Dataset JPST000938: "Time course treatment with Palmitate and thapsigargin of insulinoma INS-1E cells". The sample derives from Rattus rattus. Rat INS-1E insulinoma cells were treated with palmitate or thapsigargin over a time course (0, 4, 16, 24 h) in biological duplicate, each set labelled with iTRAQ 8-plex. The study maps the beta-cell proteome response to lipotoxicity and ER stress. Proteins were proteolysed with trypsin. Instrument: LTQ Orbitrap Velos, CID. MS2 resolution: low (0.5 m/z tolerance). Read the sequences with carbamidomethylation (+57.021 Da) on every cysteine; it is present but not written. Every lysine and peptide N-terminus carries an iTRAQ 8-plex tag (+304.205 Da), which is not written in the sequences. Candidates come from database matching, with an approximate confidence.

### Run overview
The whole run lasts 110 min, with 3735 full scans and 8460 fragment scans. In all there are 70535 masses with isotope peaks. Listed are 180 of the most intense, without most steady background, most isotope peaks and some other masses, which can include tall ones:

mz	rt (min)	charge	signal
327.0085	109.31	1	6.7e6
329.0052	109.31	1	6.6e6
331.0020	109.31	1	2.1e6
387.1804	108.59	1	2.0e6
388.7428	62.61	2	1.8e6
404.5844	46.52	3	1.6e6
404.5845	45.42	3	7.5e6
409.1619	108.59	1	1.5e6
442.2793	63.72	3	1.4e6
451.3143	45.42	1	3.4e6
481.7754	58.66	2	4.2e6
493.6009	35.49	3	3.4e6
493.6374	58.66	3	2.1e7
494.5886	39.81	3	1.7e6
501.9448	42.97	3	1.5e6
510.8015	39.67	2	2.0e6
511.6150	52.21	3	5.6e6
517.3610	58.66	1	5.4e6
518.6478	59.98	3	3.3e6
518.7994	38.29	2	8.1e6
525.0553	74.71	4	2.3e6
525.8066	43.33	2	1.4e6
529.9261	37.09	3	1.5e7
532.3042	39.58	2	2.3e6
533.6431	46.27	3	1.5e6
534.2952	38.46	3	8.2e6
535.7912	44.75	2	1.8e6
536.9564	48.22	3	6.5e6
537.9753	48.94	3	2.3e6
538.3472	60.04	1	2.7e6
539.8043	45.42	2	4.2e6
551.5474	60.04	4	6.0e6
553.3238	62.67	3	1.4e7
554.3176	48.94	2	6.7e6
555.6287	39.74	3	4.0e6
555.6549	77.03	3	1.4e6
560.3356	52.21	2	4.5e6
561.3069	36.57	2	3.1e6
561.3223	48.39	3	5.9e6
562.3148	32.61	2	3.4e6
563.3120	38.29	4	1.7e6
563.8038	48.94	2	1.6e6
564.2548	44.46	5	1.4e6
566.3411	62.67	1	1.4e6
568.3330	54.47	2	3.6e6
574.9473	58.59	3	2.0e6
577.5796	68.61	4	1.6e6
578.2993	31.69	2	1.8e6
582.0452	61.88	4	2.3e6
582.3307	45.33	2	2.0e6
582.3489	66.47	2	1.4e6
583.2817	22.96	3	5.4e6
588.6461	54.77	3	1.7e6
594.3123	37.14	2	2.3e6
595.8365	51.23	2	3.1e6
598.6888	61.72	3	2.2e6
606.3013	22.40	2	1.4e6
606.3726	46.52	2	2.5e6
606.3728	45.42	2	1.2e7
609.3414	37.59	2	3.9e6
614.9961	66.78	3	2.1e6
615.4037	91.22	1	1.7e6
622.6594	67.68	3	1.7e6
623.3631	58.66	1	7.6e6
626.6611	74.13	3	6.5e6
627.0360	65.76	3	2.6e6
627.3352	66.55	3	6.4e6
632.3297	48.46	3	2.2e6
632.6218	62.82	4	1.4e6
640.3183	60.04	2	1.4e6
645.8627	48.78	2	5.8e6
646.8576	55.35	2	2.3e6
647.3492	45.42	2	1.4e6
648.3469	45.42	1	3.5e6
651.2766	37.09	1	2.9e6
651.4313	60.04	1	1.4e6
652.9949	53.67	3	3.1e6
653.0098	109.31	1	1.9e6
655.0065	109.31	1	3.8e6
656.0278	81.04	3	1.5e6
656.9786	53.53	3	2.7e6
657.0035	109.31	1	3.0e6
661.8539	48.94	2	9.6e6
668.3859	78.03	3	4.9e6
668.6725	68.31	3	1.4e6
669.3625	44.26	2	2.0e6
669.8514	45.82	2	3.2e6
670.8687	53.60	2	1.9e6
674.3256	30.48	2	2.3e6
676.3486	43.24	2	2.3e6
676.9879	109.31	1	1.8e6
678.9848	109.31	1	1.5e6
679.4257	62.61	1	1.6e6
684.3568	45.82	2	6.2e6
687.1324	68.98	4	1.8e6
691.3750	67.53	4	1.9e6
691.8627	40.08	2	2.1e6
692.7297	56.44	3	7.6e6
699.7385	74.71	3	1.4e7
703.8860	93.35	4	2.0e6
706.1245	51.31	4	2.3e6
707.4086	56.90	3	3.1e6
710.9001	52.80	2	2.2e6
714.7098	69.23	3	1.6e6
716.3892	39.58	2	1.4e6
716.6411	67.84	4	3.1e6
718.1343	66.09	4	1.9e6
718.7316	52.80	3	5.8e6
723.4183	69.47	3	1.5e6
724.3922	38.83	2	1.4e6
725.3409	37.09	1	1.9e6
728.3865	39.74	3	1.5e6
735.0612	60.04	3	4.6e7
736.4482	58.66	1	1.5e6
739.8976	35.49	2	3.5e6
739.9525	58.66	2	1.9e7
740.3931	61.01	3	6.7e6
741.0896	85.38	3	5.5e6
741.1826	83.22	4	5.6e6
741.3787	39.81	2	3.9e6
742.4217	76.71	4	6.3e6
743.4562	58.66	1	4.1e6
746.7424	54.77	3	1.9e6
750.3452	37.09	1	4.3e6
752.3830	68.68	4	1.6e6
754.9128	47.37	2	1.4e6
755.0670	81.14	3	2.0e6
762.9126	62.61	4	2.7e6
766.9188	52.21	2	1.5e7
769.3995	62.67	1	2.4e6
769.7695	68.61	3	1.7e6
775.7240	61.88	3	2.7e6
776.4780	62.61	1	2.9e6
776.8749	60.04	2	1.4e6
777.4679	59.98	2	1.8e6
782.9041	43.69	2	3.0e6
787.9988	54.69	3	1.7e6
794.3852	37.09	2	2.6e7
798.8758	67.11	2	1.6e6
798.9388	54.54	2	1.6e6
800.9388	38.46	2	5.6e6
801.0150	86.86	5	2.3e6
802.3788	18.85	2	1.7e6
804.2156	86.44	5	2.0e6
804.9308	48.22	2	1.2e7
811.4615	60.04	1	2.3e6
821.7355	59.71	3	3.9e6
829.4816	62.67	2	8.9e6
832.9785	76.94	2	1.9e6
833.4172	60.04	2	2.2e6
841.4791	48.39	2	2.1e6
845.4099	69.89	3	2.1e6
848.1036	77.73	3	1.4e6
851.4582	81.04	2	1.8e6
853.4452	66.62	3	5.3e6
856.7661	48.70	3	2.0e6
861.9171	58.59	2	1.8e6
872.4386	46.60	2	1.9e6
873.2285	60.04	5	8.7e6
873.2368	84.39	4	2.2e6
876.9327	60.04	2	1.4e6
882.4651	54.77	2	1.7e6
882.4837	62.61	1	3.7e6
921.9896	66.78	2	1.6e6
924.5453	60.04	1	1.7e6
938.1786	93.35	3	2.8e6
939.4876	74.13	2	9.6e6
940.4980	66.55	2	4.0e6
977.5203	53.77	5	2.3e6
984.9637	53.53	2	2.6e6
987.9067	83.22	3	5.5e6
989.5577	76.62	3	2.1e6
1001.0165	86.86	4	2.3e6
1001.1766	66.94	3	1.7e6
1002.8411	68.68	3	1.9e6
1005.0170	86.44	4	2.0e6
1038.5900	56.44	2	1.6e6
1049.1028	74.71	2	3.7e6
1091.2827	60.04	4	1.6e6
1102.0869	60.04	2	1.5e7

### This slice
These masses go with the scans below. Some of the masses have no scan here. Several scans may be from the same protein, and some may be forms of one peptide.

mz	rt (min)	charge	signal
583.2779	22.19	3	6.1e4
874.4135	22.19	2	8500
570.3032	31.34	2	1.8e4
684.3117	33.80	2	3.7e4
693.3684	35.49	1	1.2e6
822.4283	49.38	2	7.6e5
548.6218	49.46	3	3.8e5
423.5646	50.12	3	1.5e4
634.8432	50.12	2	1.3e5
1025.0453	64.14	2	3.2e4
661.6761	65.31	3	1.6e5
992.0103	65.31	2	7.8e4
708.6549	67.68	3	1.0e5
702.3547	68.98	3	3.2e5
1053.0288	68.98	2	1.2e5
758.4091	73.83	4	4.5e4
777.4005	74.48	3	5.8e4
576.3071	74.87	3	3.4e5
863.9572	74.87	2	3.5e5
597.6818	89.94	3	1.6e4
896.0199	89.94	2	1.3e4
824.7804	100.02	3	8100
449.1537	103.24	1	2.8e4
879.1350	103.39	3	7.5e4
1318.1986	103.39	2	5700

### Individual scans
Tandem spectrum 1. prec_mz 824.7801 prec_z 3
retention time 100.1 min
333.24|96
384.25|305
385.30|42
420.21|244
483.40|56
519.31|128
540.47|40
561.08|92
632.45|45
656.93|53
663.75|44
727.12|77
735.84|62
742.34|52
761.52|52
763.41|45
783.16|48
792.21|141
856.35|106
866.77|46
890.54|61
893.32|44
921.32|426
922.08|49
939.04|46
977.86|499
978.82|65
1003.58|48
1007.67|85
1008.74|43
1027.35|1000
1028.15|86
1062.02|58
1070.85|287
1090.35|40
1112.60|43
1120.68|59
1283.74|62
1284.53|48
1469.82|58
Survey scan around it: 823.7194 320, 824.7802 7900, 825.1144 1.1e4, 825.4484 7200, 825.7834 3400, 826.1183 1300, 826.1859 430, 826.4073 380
Match: GFQEQLLYSVLEELVSTGR
Conf.: fairly high, 90%
From: E3 UFM1-protein ligase 1 (Ufl1, B2GV24, Rattus norvegicus)
Peak labels:
- b15 2+, 1027.35
- b14 2+, 977.86
- b13 2+, 921.32
- b16 2+, 1070.85
- y4, 420.21
- b11 2+, 792.21
- y5, 519.31
- b12 2+, 856.35
- y3, 333.24
- b7 2+, 561.08
- b6, 1007.67
- b8, 1283.74
- y8, 890.54
- b7, 1120.68
- b10, 1469.82
- y7, 761.52
- b11-H2O 2+, 783.16
- y9, 1003.58
- y6, 632.45
- b6 13C, 1008.74

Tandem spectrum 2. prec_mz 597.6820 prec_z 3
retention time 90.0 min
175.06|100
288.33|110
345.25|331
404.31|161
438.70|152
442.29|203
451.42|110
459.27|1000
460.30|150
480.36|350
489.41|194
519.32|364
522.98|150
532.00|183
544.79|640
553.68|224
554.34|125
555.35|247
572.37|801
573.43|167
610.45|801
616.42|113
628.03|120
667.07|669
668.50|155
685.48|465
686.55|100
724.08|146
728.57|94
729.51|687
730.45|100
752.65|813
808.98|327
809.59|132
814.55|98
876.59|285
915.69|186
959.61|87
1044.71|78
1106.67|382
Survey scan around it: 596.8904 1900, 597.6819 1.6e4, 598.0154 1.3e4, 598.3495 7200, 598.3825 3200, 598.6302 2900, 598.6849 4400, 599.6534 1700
Match: VDPLFTELLNGIR
Conf.: high, 99%
From: Stalled ribosome sensor GCN1 (Gcn1, F1LRI5, Rattus norvegicus)
Peak labels:
- y4, 459.27
- b11 2+, 752.65
- y5, 572.37
- b8 2+, 610.45
- b4, 729.51
- b9 2+, 667.07
- b7-H2O 2+, 544.79
- y6, 685.48
- b7, 1106.67
- b2, 519.32
- b6-H2O 2+, 480.36
- y3, 345.25
- b12 2+, 808.98
- b5, 876.59
- y5-NH3, 555.35
- b7 2+, 553.68
- y4-NH3, 442.29
- b6 2+, 489.41
- y8, 915.69
- y9 2+, 532.00
- y5 13C, 573.43
- b1, 404.31
- y4 13C, 460.30
- y9-H2O 2+, 522.98
- b10 2+, 724.08
- y11-H2O 2+, 628.03
- b3, 616.42
- y2, 288.33
- b4 13C, 730.45
- y6 13C, 686.55
- y1, 175.06
- y7, 814.55
- b6-H2O, 959.61
- y9-H2O, 1044.71

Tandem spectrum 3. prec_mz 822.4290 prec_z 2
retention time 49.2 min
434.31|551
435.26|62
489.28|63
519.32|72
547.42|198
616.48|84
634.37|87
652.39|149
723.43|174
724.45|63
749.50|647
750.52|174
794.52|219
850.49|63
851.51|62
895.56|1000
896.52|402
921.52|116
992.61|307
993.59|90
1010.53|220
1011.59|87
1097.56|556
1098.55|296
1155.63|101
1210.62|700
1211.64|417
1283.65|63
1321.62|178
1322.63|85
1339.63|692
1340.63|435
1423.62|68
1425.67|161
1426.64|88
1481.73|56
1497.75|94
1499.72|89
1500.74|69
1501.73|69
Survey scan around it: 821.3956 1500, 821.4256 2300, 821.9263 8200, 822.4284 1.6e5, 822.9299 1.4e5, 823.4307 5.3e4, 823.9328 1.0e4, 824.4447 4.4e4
Match: ELSDTAAYQSVR
Conf.: high, 99%
From: Sialate O-acetylesterase (Siae, P82450, Rattus norvegicus)
Peak labels:
- y8, 895.56
- y11, 1210.62
- b4, 749.50
- y10, 1097.56
- b1, 434.31
- y11 13C, 1211.64
- y8 13C, 896.52
- b7, 992.61
- y10 13C, 1098.55
- y9, 1010.53
- y7, 794.52
- b2, 547.42
- b4 13C, 750.52
- y6, 723.43
- y5, 652.39
- b6, 921.52
- b8, 1155.63
- b7 13C, 993.59
- b3, 634.37
- y9 13C, 1011.59
- b3-H2O, 616.48
- a2, 519.32
- b5, 850.49
- b9, 1283.65
- y4, 489.28
- y6 13C, 724.45
- b1 13C, 435.26

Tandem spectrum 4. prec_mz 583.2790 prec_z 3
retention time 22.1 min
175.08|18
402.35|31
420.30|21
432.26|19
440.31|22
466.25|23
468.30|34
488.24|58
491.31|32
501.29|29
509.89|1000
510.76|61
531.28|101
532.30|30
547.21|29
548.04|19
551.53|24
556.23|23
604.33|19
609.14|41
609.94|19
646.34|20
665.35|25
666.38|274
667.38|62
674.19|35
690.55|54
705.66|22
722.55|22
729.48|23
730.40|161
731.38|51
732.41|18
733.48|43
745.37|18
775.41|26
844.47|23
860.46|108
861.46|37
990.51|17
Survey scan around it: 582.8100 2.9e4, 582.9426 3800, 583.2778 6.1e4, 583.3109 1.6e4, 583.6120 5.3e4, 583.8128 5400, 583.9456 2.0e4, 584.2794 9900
Match: YM[+15.9949]DSREDEQVR
Conf.: high, 99%
From: Elongation factor-like GTPase 1 (Efl1, A6JCK4, Rattus norvegicus)
Peak labels:
- y8 2+, 509.89
- b3, 730.40
- y4, 531.28
- b3 13C, 731.38
- b1, 468.30
- y3, 402.35
- y4 13C, 532.30
- y6, 775.41
- y7 2+, 466.25
- a1, 440.31
- y5, 646.34

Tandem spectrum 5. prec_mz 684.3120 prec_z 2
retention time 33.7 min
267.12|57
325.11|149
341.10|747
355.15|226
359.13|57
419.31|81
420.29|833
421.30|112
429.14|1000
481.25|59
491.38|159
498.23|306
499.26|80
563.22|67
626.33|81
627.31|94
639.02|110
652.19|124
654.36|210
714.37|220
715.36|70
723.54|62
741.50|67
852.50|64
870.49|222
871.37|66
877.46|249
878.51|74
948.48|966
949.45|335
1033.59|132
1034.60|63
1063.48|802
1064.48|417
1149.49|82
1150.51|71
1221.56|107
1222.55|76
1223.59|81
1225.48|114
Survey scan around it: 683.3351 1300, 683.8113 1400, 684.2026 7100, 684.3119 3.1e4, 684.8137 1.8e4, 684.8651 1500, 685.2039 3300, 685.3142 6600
Match: DAYSEYCR
Conf.: high, 99%
From: Periplakin (Ppl, A6K4P2, Rattus norvegicus)
Peak labels:
- y7, 948.48
- b1, 420.29
- y7 13C, 949.45
- y3, 498.23
- y6, 877.46
- b5, 870.49
- y5, 714.37
- b3, 654.36
- b2, 491.38
- b6, 1033.59
- b1 13C, 421.30
- y4, 627.31
- a3, 626.33
- y3 13C, 499.26
- y6 13C, 878.51
- y5 13C, 715.36
- b4, 741.50
- b5 13C, 871.37
- b5-H2O, 852.50
- b6 13C, 1034.60
- b4-H2O, 723.54
- y3-NH3, 481.25

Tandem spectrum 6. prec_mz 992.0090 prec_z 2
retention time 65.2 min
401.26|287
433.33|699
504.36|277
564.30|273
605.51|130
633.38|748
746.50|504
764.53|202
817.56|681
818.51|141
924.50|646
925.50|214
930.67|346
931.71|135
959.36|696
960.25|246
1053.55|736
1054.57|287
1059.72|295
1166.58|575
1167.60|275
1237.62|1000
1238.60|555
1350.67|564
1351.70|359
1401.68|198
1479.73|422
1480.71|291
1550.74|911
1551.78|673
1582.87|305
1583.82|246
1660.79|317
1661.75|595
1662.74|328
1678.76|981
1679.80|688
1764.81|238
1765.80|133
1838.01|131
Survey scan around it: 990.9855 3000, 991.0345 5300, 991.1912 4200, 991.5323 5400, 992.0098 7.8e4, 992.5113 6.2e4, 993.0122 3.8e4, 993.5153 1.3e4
Match: QAEIAIECSIYPER
Conf.: high, 99%
From: Phosphatidylinositol 4-kinase type 2-alpha (Pi4k2a, Q99M64, Rattus norvegicus)
Peak labels:
- y10, 1237.62
- y13, 1550.74
- b3, 633.38
- y8, 1053.55
- b1, 433.33
- b5, 817.56
- y13 13C, 1551.78
- y7, 924.50
- y9, 1166.58
- y11, 1350.67
- y10 13C, 1238.60
- b4, 746.50
- y12, 1479.73
- y11 13C, 1351.70
- b6, 930.67
- b11, 1582.87
- b7, 1059.72
- y12 13C, 1480.71
- y8 13C, 1054.57
- y3, 401.26
- b2, 504.36
- y9 13C, 1167.60
- y4, 564.30
- b11 13C, 1583.82
- y7 13C, 925.50
- y6, 764.53
- b10-H2O, 1401.68
- b5 13C, 818.51
- b6 13C, 931.71
- a3, 605.51

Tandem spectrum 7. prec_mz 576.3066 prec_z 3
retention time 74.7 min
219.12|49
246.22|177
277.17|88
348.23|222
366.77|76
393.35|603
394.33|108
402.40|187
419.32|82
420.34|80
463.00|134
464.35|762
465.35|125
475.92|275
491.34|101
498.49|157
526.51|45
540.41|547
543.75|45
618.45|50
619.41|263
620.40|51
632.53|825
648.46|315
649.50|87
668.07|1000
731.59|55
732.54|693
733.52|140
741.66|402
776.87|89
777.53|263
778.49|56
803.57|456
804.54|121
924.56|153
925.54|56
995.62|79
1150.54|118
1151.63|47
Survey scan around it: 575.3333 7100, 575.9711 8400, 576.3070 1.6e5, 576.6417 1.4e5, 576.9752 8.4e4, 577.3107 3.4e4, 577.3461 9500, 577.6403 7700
Match: DAAGIAM[+15.9949]EAIAFAR
Conf.: high, 99%
From: Signal recognition particle receptor subunit alpha (Srpra, Q3KRC3, Rattus norvegicus)
Peak labels:
- b11 2+, 668.07
- b10 2+, 632.53
- y4, 464.35
- b5, 732.54
- y3, 393.35
- b8 2+, 540.41
- b6, 803.57
- b12 2+, 741.66
- y6, 648.46
- b7 2+, 475.92
- b4, 619.41
- y7, 777.53
- b6 2+, 402.40
- y2, 246.22
- y9 2+, 498.49
- y8, 924.56
- b5 13C, 733.52
- y8 2+, 463.00
- y4 13C, 465.35
- b6 13C, 804.54
- b9, 1150.54
- y3 13C, 394.33
- b2, 491.34
- b13 2+, 776.87
- y6 13C, 649.50
- b1, 420.34
- y9, 995.62
- b5 2+, 366.77
- y8 13C, 925.54
- y7 13C, 778.49
- b4 13C, 620.40
- b9 13C, 1151.63

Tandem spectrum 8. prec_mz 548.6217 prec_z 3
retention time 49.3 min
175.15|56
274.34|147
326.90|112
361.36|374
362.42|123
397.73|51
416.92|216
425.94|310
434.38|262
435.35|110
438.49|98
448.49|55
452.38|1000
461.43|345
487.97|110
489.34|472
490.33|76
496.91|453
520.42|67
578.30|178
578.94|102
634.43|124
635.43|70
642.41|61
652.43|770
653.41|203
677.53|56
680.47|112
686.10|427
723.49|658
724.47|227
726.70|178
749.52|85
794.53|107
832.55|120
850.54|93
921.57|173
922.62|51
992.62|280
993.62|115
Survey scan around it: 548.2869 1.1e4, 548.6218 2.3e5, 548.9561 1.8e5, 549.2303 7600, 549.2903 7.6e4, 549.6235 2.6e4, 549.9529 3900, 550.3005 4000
Same neutral mass as scan 3, in a different charge state and at about the same time. Shared peaks include that scan's b4, b5, b6, b7, y4, y5, y6 and y7.
Match: ELSDTAAYQSVR
Conf.: high, 99%
From: Sialate O-acetylesterase (Siae, P82450, Rattus norvegicus)
Peak labels:
- b6-H2O 2+, 452.38
- y5, 652.43
- y6, 723.49
- y4, 489.34
- b7 2+, 496.91
- b10 2+, 686.10
- y3, 361.36
- b6 2+, 461.43
- b5 2+, 425.94
- b7, 992.62
- b1, 434.38
- y6 13C, 724.47
- y5 13C, 653.41
- b8 2+, 578.30
- b11-H2O 2+, 726.70
- b6, 921.57
- y2, 274.34
- b3, 634.43
- b5-H2O, 832.55
- b7 13C, 993.62
- y5 2+, 326.90
- b7-H2O 2+, 487.97
- y7, 794.53
- b5, 850.54
- b4, 749.52
- y4 13C, 490.33
- b9 2+, 642.41
- y1, 175.15
- y8 2+, 448.49
- b6 13C, 922.62
- y7 2+, 397.73

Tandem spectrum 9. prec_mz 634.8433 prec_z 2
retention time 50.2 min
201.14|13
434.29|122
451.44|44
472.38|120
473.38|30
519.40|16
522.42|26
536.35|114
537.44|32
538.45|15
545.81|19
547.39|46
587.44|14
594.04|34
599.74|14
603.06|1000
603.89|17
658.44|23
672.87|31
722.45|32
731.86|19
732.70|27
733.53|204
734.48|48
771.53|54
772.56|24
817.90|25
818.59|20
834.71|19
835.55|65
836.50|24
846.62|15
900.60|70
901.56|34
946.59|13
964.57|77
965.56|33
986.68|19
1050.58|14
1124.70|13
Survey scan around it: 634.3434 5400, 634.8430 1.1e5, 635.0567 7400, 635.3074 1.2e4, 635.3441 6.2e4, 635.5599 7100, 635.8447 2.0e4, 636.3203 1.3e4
Match: ELADLM[+15.9949]TR
Conf.: high, 98%
From: Tyrosine-protein kinase (Jak1, A6JRN2, Rattus norvegicus)
Peak labels:
- b4, 733.53
- b1, 434.29
- y4, 536.35
- y7, 835.55
- b4 13C, 734.48
- b2, 547.39
- y4 13C, 537.44
- y6, 722.45
- y7 13C, 836.50
- b5, 846.62

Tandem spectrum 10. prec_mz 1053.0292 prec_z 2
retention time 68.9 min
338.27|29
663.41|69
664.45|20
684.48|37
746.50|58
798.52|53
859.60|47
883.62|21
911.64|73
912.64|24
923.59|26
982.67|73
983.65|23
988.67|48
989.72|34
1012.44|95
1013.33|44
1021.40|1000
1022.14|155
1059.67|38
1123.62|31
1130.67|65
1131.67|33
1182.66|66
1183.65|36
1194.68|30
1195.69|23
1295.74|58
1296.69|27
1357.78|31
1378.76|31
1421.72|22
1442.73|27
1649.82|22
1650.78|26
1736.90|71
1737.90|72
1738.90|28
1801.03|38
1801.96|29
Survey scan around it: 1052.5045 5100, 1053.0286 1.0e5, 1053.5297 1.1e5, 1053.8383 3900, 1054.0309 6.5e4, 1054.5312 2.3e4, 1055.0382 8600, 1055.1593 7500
Match: SYENLAAEIM[+15.9949]PVEYR
Conf.: high, 99%
From: Hook microtubule-tethering protein 1 (Hook1, A0ABK0LH30, Rattus norvegicus)
Peak labels:
- b5, 911.64
- b6, 982.67
- y5, 663.41
- b8, 1182.66
- b9, 1295.74
- b4, 798.52
- b3, 684.48
- b8 13C, 1183.65
- y9, 1123.62
- y10, 1194.68
- y2, 338.27
- b10, 1442.73
- b9 13C, 1296.69
- y7, 923.59
- b5 13C, 912.64
- b6 13C, 983.65
- y10 13C, 1195.69
- y12, 1421.72
- a5, 883.62
- y5 13C, 664.45

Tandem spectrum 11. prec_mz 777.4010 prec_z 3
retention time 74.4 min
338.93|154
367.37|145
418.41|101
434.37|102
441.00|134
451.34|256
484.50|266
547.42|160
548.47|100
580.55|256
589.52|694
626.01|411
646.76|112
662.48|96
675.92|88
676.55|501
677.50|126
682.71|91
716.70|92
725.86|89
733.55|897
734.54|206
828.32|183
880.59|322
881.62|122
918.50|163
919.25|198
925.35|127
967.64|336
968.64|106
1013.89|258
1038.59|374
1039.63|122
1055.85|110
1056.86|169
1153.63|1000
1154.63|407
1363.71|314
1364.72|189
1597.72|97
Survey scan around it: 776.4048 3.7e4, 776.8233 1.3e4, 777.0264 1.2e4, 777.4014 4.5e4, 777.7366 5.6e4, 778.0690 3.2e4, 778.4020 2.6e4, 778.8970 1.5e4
Match: LECW[+31.9898]IDPLSM[+15.9949]GPQK
Conf.: fairly high, 90%
From: Regulatory associated protein of MTOR, complex 1 (Rptor, D3ZDU2, Rattus norvegicus)
Peak labels:
- b6, 1153.63
- y4, 733.55
- y8 2+, 589.52
- y3, 676.55
- b7 2+, 626.01
- b6 13C, 1154.63
- b5, 1038.59
- y6, 967.64
- y5, 880.59
- b8, 1363.71
- y6 2+, 484.50
- y8-H2O 2+, 580.55
- y1, 451.34
- y4 13C, 734.54
- b8 13C, 1364.72
- b11 2+, 828.32
- b2, 547.42
- y3 2+, 338.93
- y4 2+, 367.37
- y5 2+, 441.00
- y3 13C, 677.50
- y5 13C, 881.62
- b5 13C, 1039.63
- y9 2+, 646.76
- y6 13C, 968.64
- y1-NH3, 434.37
- b1, 418.41
- b10, 1597.72
- b8 2+, 682.71
- b9 2+, 725.86

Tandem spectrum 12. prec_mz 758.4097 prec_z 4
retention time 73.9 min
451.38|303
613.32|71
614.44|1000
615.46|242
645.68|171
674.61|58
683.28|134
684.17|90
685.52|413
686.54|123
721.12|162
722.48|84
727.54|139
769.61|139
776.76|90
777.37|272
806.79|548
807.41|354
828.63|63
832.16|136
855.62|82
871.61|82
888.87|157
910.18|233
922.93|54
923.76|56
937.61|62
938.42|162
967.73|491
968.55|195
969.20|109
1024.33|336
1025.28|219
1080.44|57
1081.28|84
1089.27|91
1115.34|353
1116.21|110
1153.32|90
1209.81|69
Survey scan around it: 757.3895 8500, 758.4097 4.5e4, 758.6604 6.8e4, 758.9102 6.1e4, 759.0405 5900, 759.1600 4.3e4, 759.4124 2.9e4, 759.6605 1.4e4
Match: AVTEQGAELSNEERN[+0.9840]LLSVAYK
Conf.: low, 50%
Other possibilities: AVTEQGAELSN[+0.9840]EERNLLSVAYK [very low, 30%]
These differ only in where the modification sits.
From: 14-3-3 protein theta (Ywhaq, P68255, Rattus norvegicus), if the peptide is right
Peak labels (best match):
- y2, 614.44
- b15 2+, 967.73
- y3, 685.52
- b18-H2O 2+, 1115.34
- b16 2+, 1024.33
- y1, 451.38
- y2 13C, 615.46
- b14 2+, 910.18
- b13 2+, 832.16
- y3 13C, 686.54
- y5, 871.61
- b17 2+, 1080.44

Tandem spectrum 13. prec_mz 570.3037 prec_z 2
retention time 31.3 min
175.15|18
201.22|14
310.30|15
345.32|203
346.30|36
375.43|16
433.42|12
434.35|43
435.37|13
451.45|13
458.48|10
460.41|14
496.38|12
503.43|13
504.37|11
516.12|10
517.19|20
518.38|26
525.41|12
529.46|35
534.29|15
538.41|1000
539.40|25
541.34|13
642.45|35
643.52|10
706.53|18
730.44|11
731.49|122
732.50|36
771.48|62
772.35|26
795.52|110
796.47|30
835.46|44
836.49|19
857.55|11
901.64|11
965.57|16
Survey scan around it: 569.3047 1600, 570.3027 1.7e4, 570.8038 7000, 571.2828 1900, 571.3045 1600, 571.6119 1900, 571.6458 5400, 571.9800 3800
Match: EM[+15.9949]VDGLR
Conf.: fairly high, 95%
From: MSL complex subunit 3 (Msl3, A0A8I6A9H7, Rattus norvegicus)
Peak labels:
- y3, 345.32
- b4, 795.52
- b5-NH3, 835.46
- b1, 434.35
- b4 13C, 796.47
- b5-NH3 13C, 836.49
- b6, 965.57
- b1 13C, 435.37

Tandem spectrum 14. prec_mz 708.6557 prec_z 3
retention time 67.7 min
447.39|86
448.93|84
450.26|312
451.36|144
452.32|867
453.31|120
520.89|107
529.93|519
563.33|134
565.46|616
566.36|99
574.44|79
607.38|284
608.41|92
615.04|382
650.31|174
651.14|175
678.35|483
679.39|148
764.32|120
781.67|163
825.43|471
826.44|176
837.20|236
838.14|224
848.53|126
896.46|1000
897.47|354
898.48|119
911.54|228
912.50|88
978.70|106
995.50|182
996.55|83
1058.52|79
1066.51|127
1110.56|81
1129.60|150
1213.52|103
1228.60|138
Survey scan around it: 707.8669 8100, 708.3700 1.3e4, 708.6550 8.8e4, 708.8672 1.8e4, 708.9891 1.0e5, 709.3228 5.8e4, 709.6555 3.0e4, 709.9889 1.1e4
Match: M[+31.9898]PNTFMAVAM[+15.9949]DLCDR
Conf.: low, 45%
Other possibilities: MPNTFM[+31.9898]AVAM[+15.9949]DLCDR [very low, 25%]
These differ only in where the modification sits.
From: Sialate O-acetylesterase (Siae, P82450, Rattus norvegicus), if the peptide is right
Peak labels (best match):
- y7, 896.46
- b7 2+, 565.46
- b6 2+, 529.93
- y5, 678.35
- y6, 825.43
- b8 2+, 615.04
- y7 13C, 897.47
- y3, 450.26
- y8, 995.50
- y6 13C, 826.44
- b9 2+, 650.31
- b11 2+, 781.67
- b7, 1129.60
- b8, 1228.60
- y4, 563.33
- y9, 1066.51
- y7 2+, 448.93
- y8 13C, 996.55
- b6, 1058.52

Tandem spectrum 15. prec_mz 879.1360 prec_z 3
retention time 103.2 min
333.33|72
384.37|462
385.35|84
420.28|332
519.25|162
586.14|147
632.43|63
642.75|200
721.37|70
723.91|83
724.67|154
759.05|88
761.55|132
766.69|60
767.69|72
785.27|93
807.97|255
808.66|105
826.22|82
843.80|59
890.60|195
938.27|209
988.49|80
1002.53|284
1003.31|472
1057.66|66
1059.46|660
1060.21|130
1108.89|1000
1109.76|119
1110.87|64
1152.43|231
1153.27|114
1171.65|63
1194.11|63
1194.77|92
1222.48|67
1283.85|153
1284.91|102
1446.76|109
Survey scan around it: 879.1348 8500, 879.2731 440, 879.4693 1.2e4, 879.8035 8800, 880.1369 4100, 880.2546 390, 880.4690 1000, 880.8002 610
Compared with scan 1, this peptide measures about 163.07 Da heavier. The peaks in common include that scan's y3, y4, y5, y6, y7 and y8. Moved by the same mass, divided by the ion's charge: that scan's b7 to 1283.85 (b8 here), b8 to 1446.76 (b9 here), b12 2+ to 938.27 (b13 2+ here), b13 2+ to 1002.53 (b14 2+ here), b14 2+ to 1059.46 (b15 2+ here).
Match: YGFQEQLLYSVLEELVSTGR
Conf.: high, 99%
From: E3 UFM1-protein ligase 1 (Ufl1, B2GV24, Rattus norvegicus)
Peak labels:
- b16 2+, 1108.89
- b15 2+, 1059.46
- y4, 420.28
- b14 2+, 1002.53
- b11-H2O 2+, 807.97
- b17 2+, 1152.43
- b13 2+, 938.27
- y8, 890.60
- y5, 519.25
- y13-H2O 2+, 724.67
- b8, 1283.85
- b7 2+ or y11-H2O 2+, 586.14
- y7, 761.55
- b9, 1446.76
- b8 13C, 1284.91
- y3, 333.33
- b10 2+, 767.69
- b19-H2O 2+, 1222.48
- b6, 1057.66
- y6, 632.43
- y11-H2O, 1171.65

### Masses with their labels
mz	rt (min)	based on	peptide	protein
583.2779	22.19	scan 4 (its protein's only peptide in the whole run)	YM[+15.9949]DSREDEQVR	Efl1 (rests on one peptide)
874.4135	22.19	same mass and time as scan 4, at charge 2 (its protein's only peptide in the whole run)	YM[+15.9949]DSREDEQVR	Efl1 (rests on one peptide)
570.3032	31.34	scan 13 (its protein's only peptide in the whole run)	EM[+15.9949]VDGLR	Msl3 (rests on one peptide)
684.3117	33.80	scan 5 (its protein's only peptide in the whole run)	DAYSEYCR	Ppl (rests on one peptide)
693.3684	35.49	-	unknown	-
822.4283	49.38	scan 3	ELSDTAAYQSVR	Siae
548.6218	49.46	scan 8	ELSDTAAYQSVR	Siae
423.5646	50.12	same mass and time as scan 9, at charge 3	ELADLM[+15.9949]TR	Jak1
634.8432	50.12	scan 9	ELADLM[+15.9949]TR	Jak1
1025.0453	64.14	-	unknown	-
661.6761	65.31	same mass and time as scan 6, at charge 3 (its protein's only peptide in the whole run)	QAEIAIECSIYPER	Pi4k2a (rests on one peptide)
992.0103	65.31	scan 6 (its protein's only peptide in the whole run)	QAEIAIECSIYPER	Pi4k2a (rests on one peptide)
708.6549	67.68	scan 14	M[+31.9898]PNTFMAVAM[+15.9949]DLCDR (only a guess)	Siae, if the peptide is right
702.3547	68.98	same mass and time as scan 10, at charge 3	SYENLAAEIM[+15.9949]PVEYR	Hook1
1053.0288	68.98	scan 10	SYENLAAEIM[+15.9949]PVEYR	Hook1
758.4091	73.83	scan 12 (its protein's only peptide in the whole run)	AVTEQGAELSNEERN[+0.9840]LLSVAYK (uncertain)	Ywhaq, if the peptide is right (rests on one peptide)
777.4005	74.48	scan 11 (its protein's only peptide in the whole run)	LECW[+31.9898]IDPLSM[+15.9949]GPQK	Rptor (rests on one peptide)
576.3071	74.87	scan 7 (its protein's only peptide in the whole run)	DAAGIAM[+15.9949]EAIAFAR	Srpra (rests on one peptide)
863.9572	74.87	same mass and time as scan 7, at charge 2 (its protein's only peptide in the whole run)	DAAGIAM[+15.9949]EAIAFAR	Srpra (rests on one peptide)
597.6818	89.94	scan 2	VDPLFTELLNGIR	Gcn1
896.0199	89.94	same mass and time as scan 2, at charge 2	VDPLFTELLNGIR	Gcn1
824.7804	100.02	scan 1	GFQEQLLYSVLEELVSTGR	Ufl1
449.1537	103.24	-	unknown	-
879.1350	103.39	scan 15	YGFQEQLLYSVLEELVSTGR	Ufl1
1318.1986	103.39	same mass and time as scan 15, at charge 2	YGFQEQLLYSVLEELVSTGR	Ufl1

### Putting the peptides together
- Scans 1 and 15: 2 peptides of E3 UFM1-protein ligase 1 (Ufl1, B2GV24, Rattus norvegicus). These scans cover residues 210-229 of its 793 residues.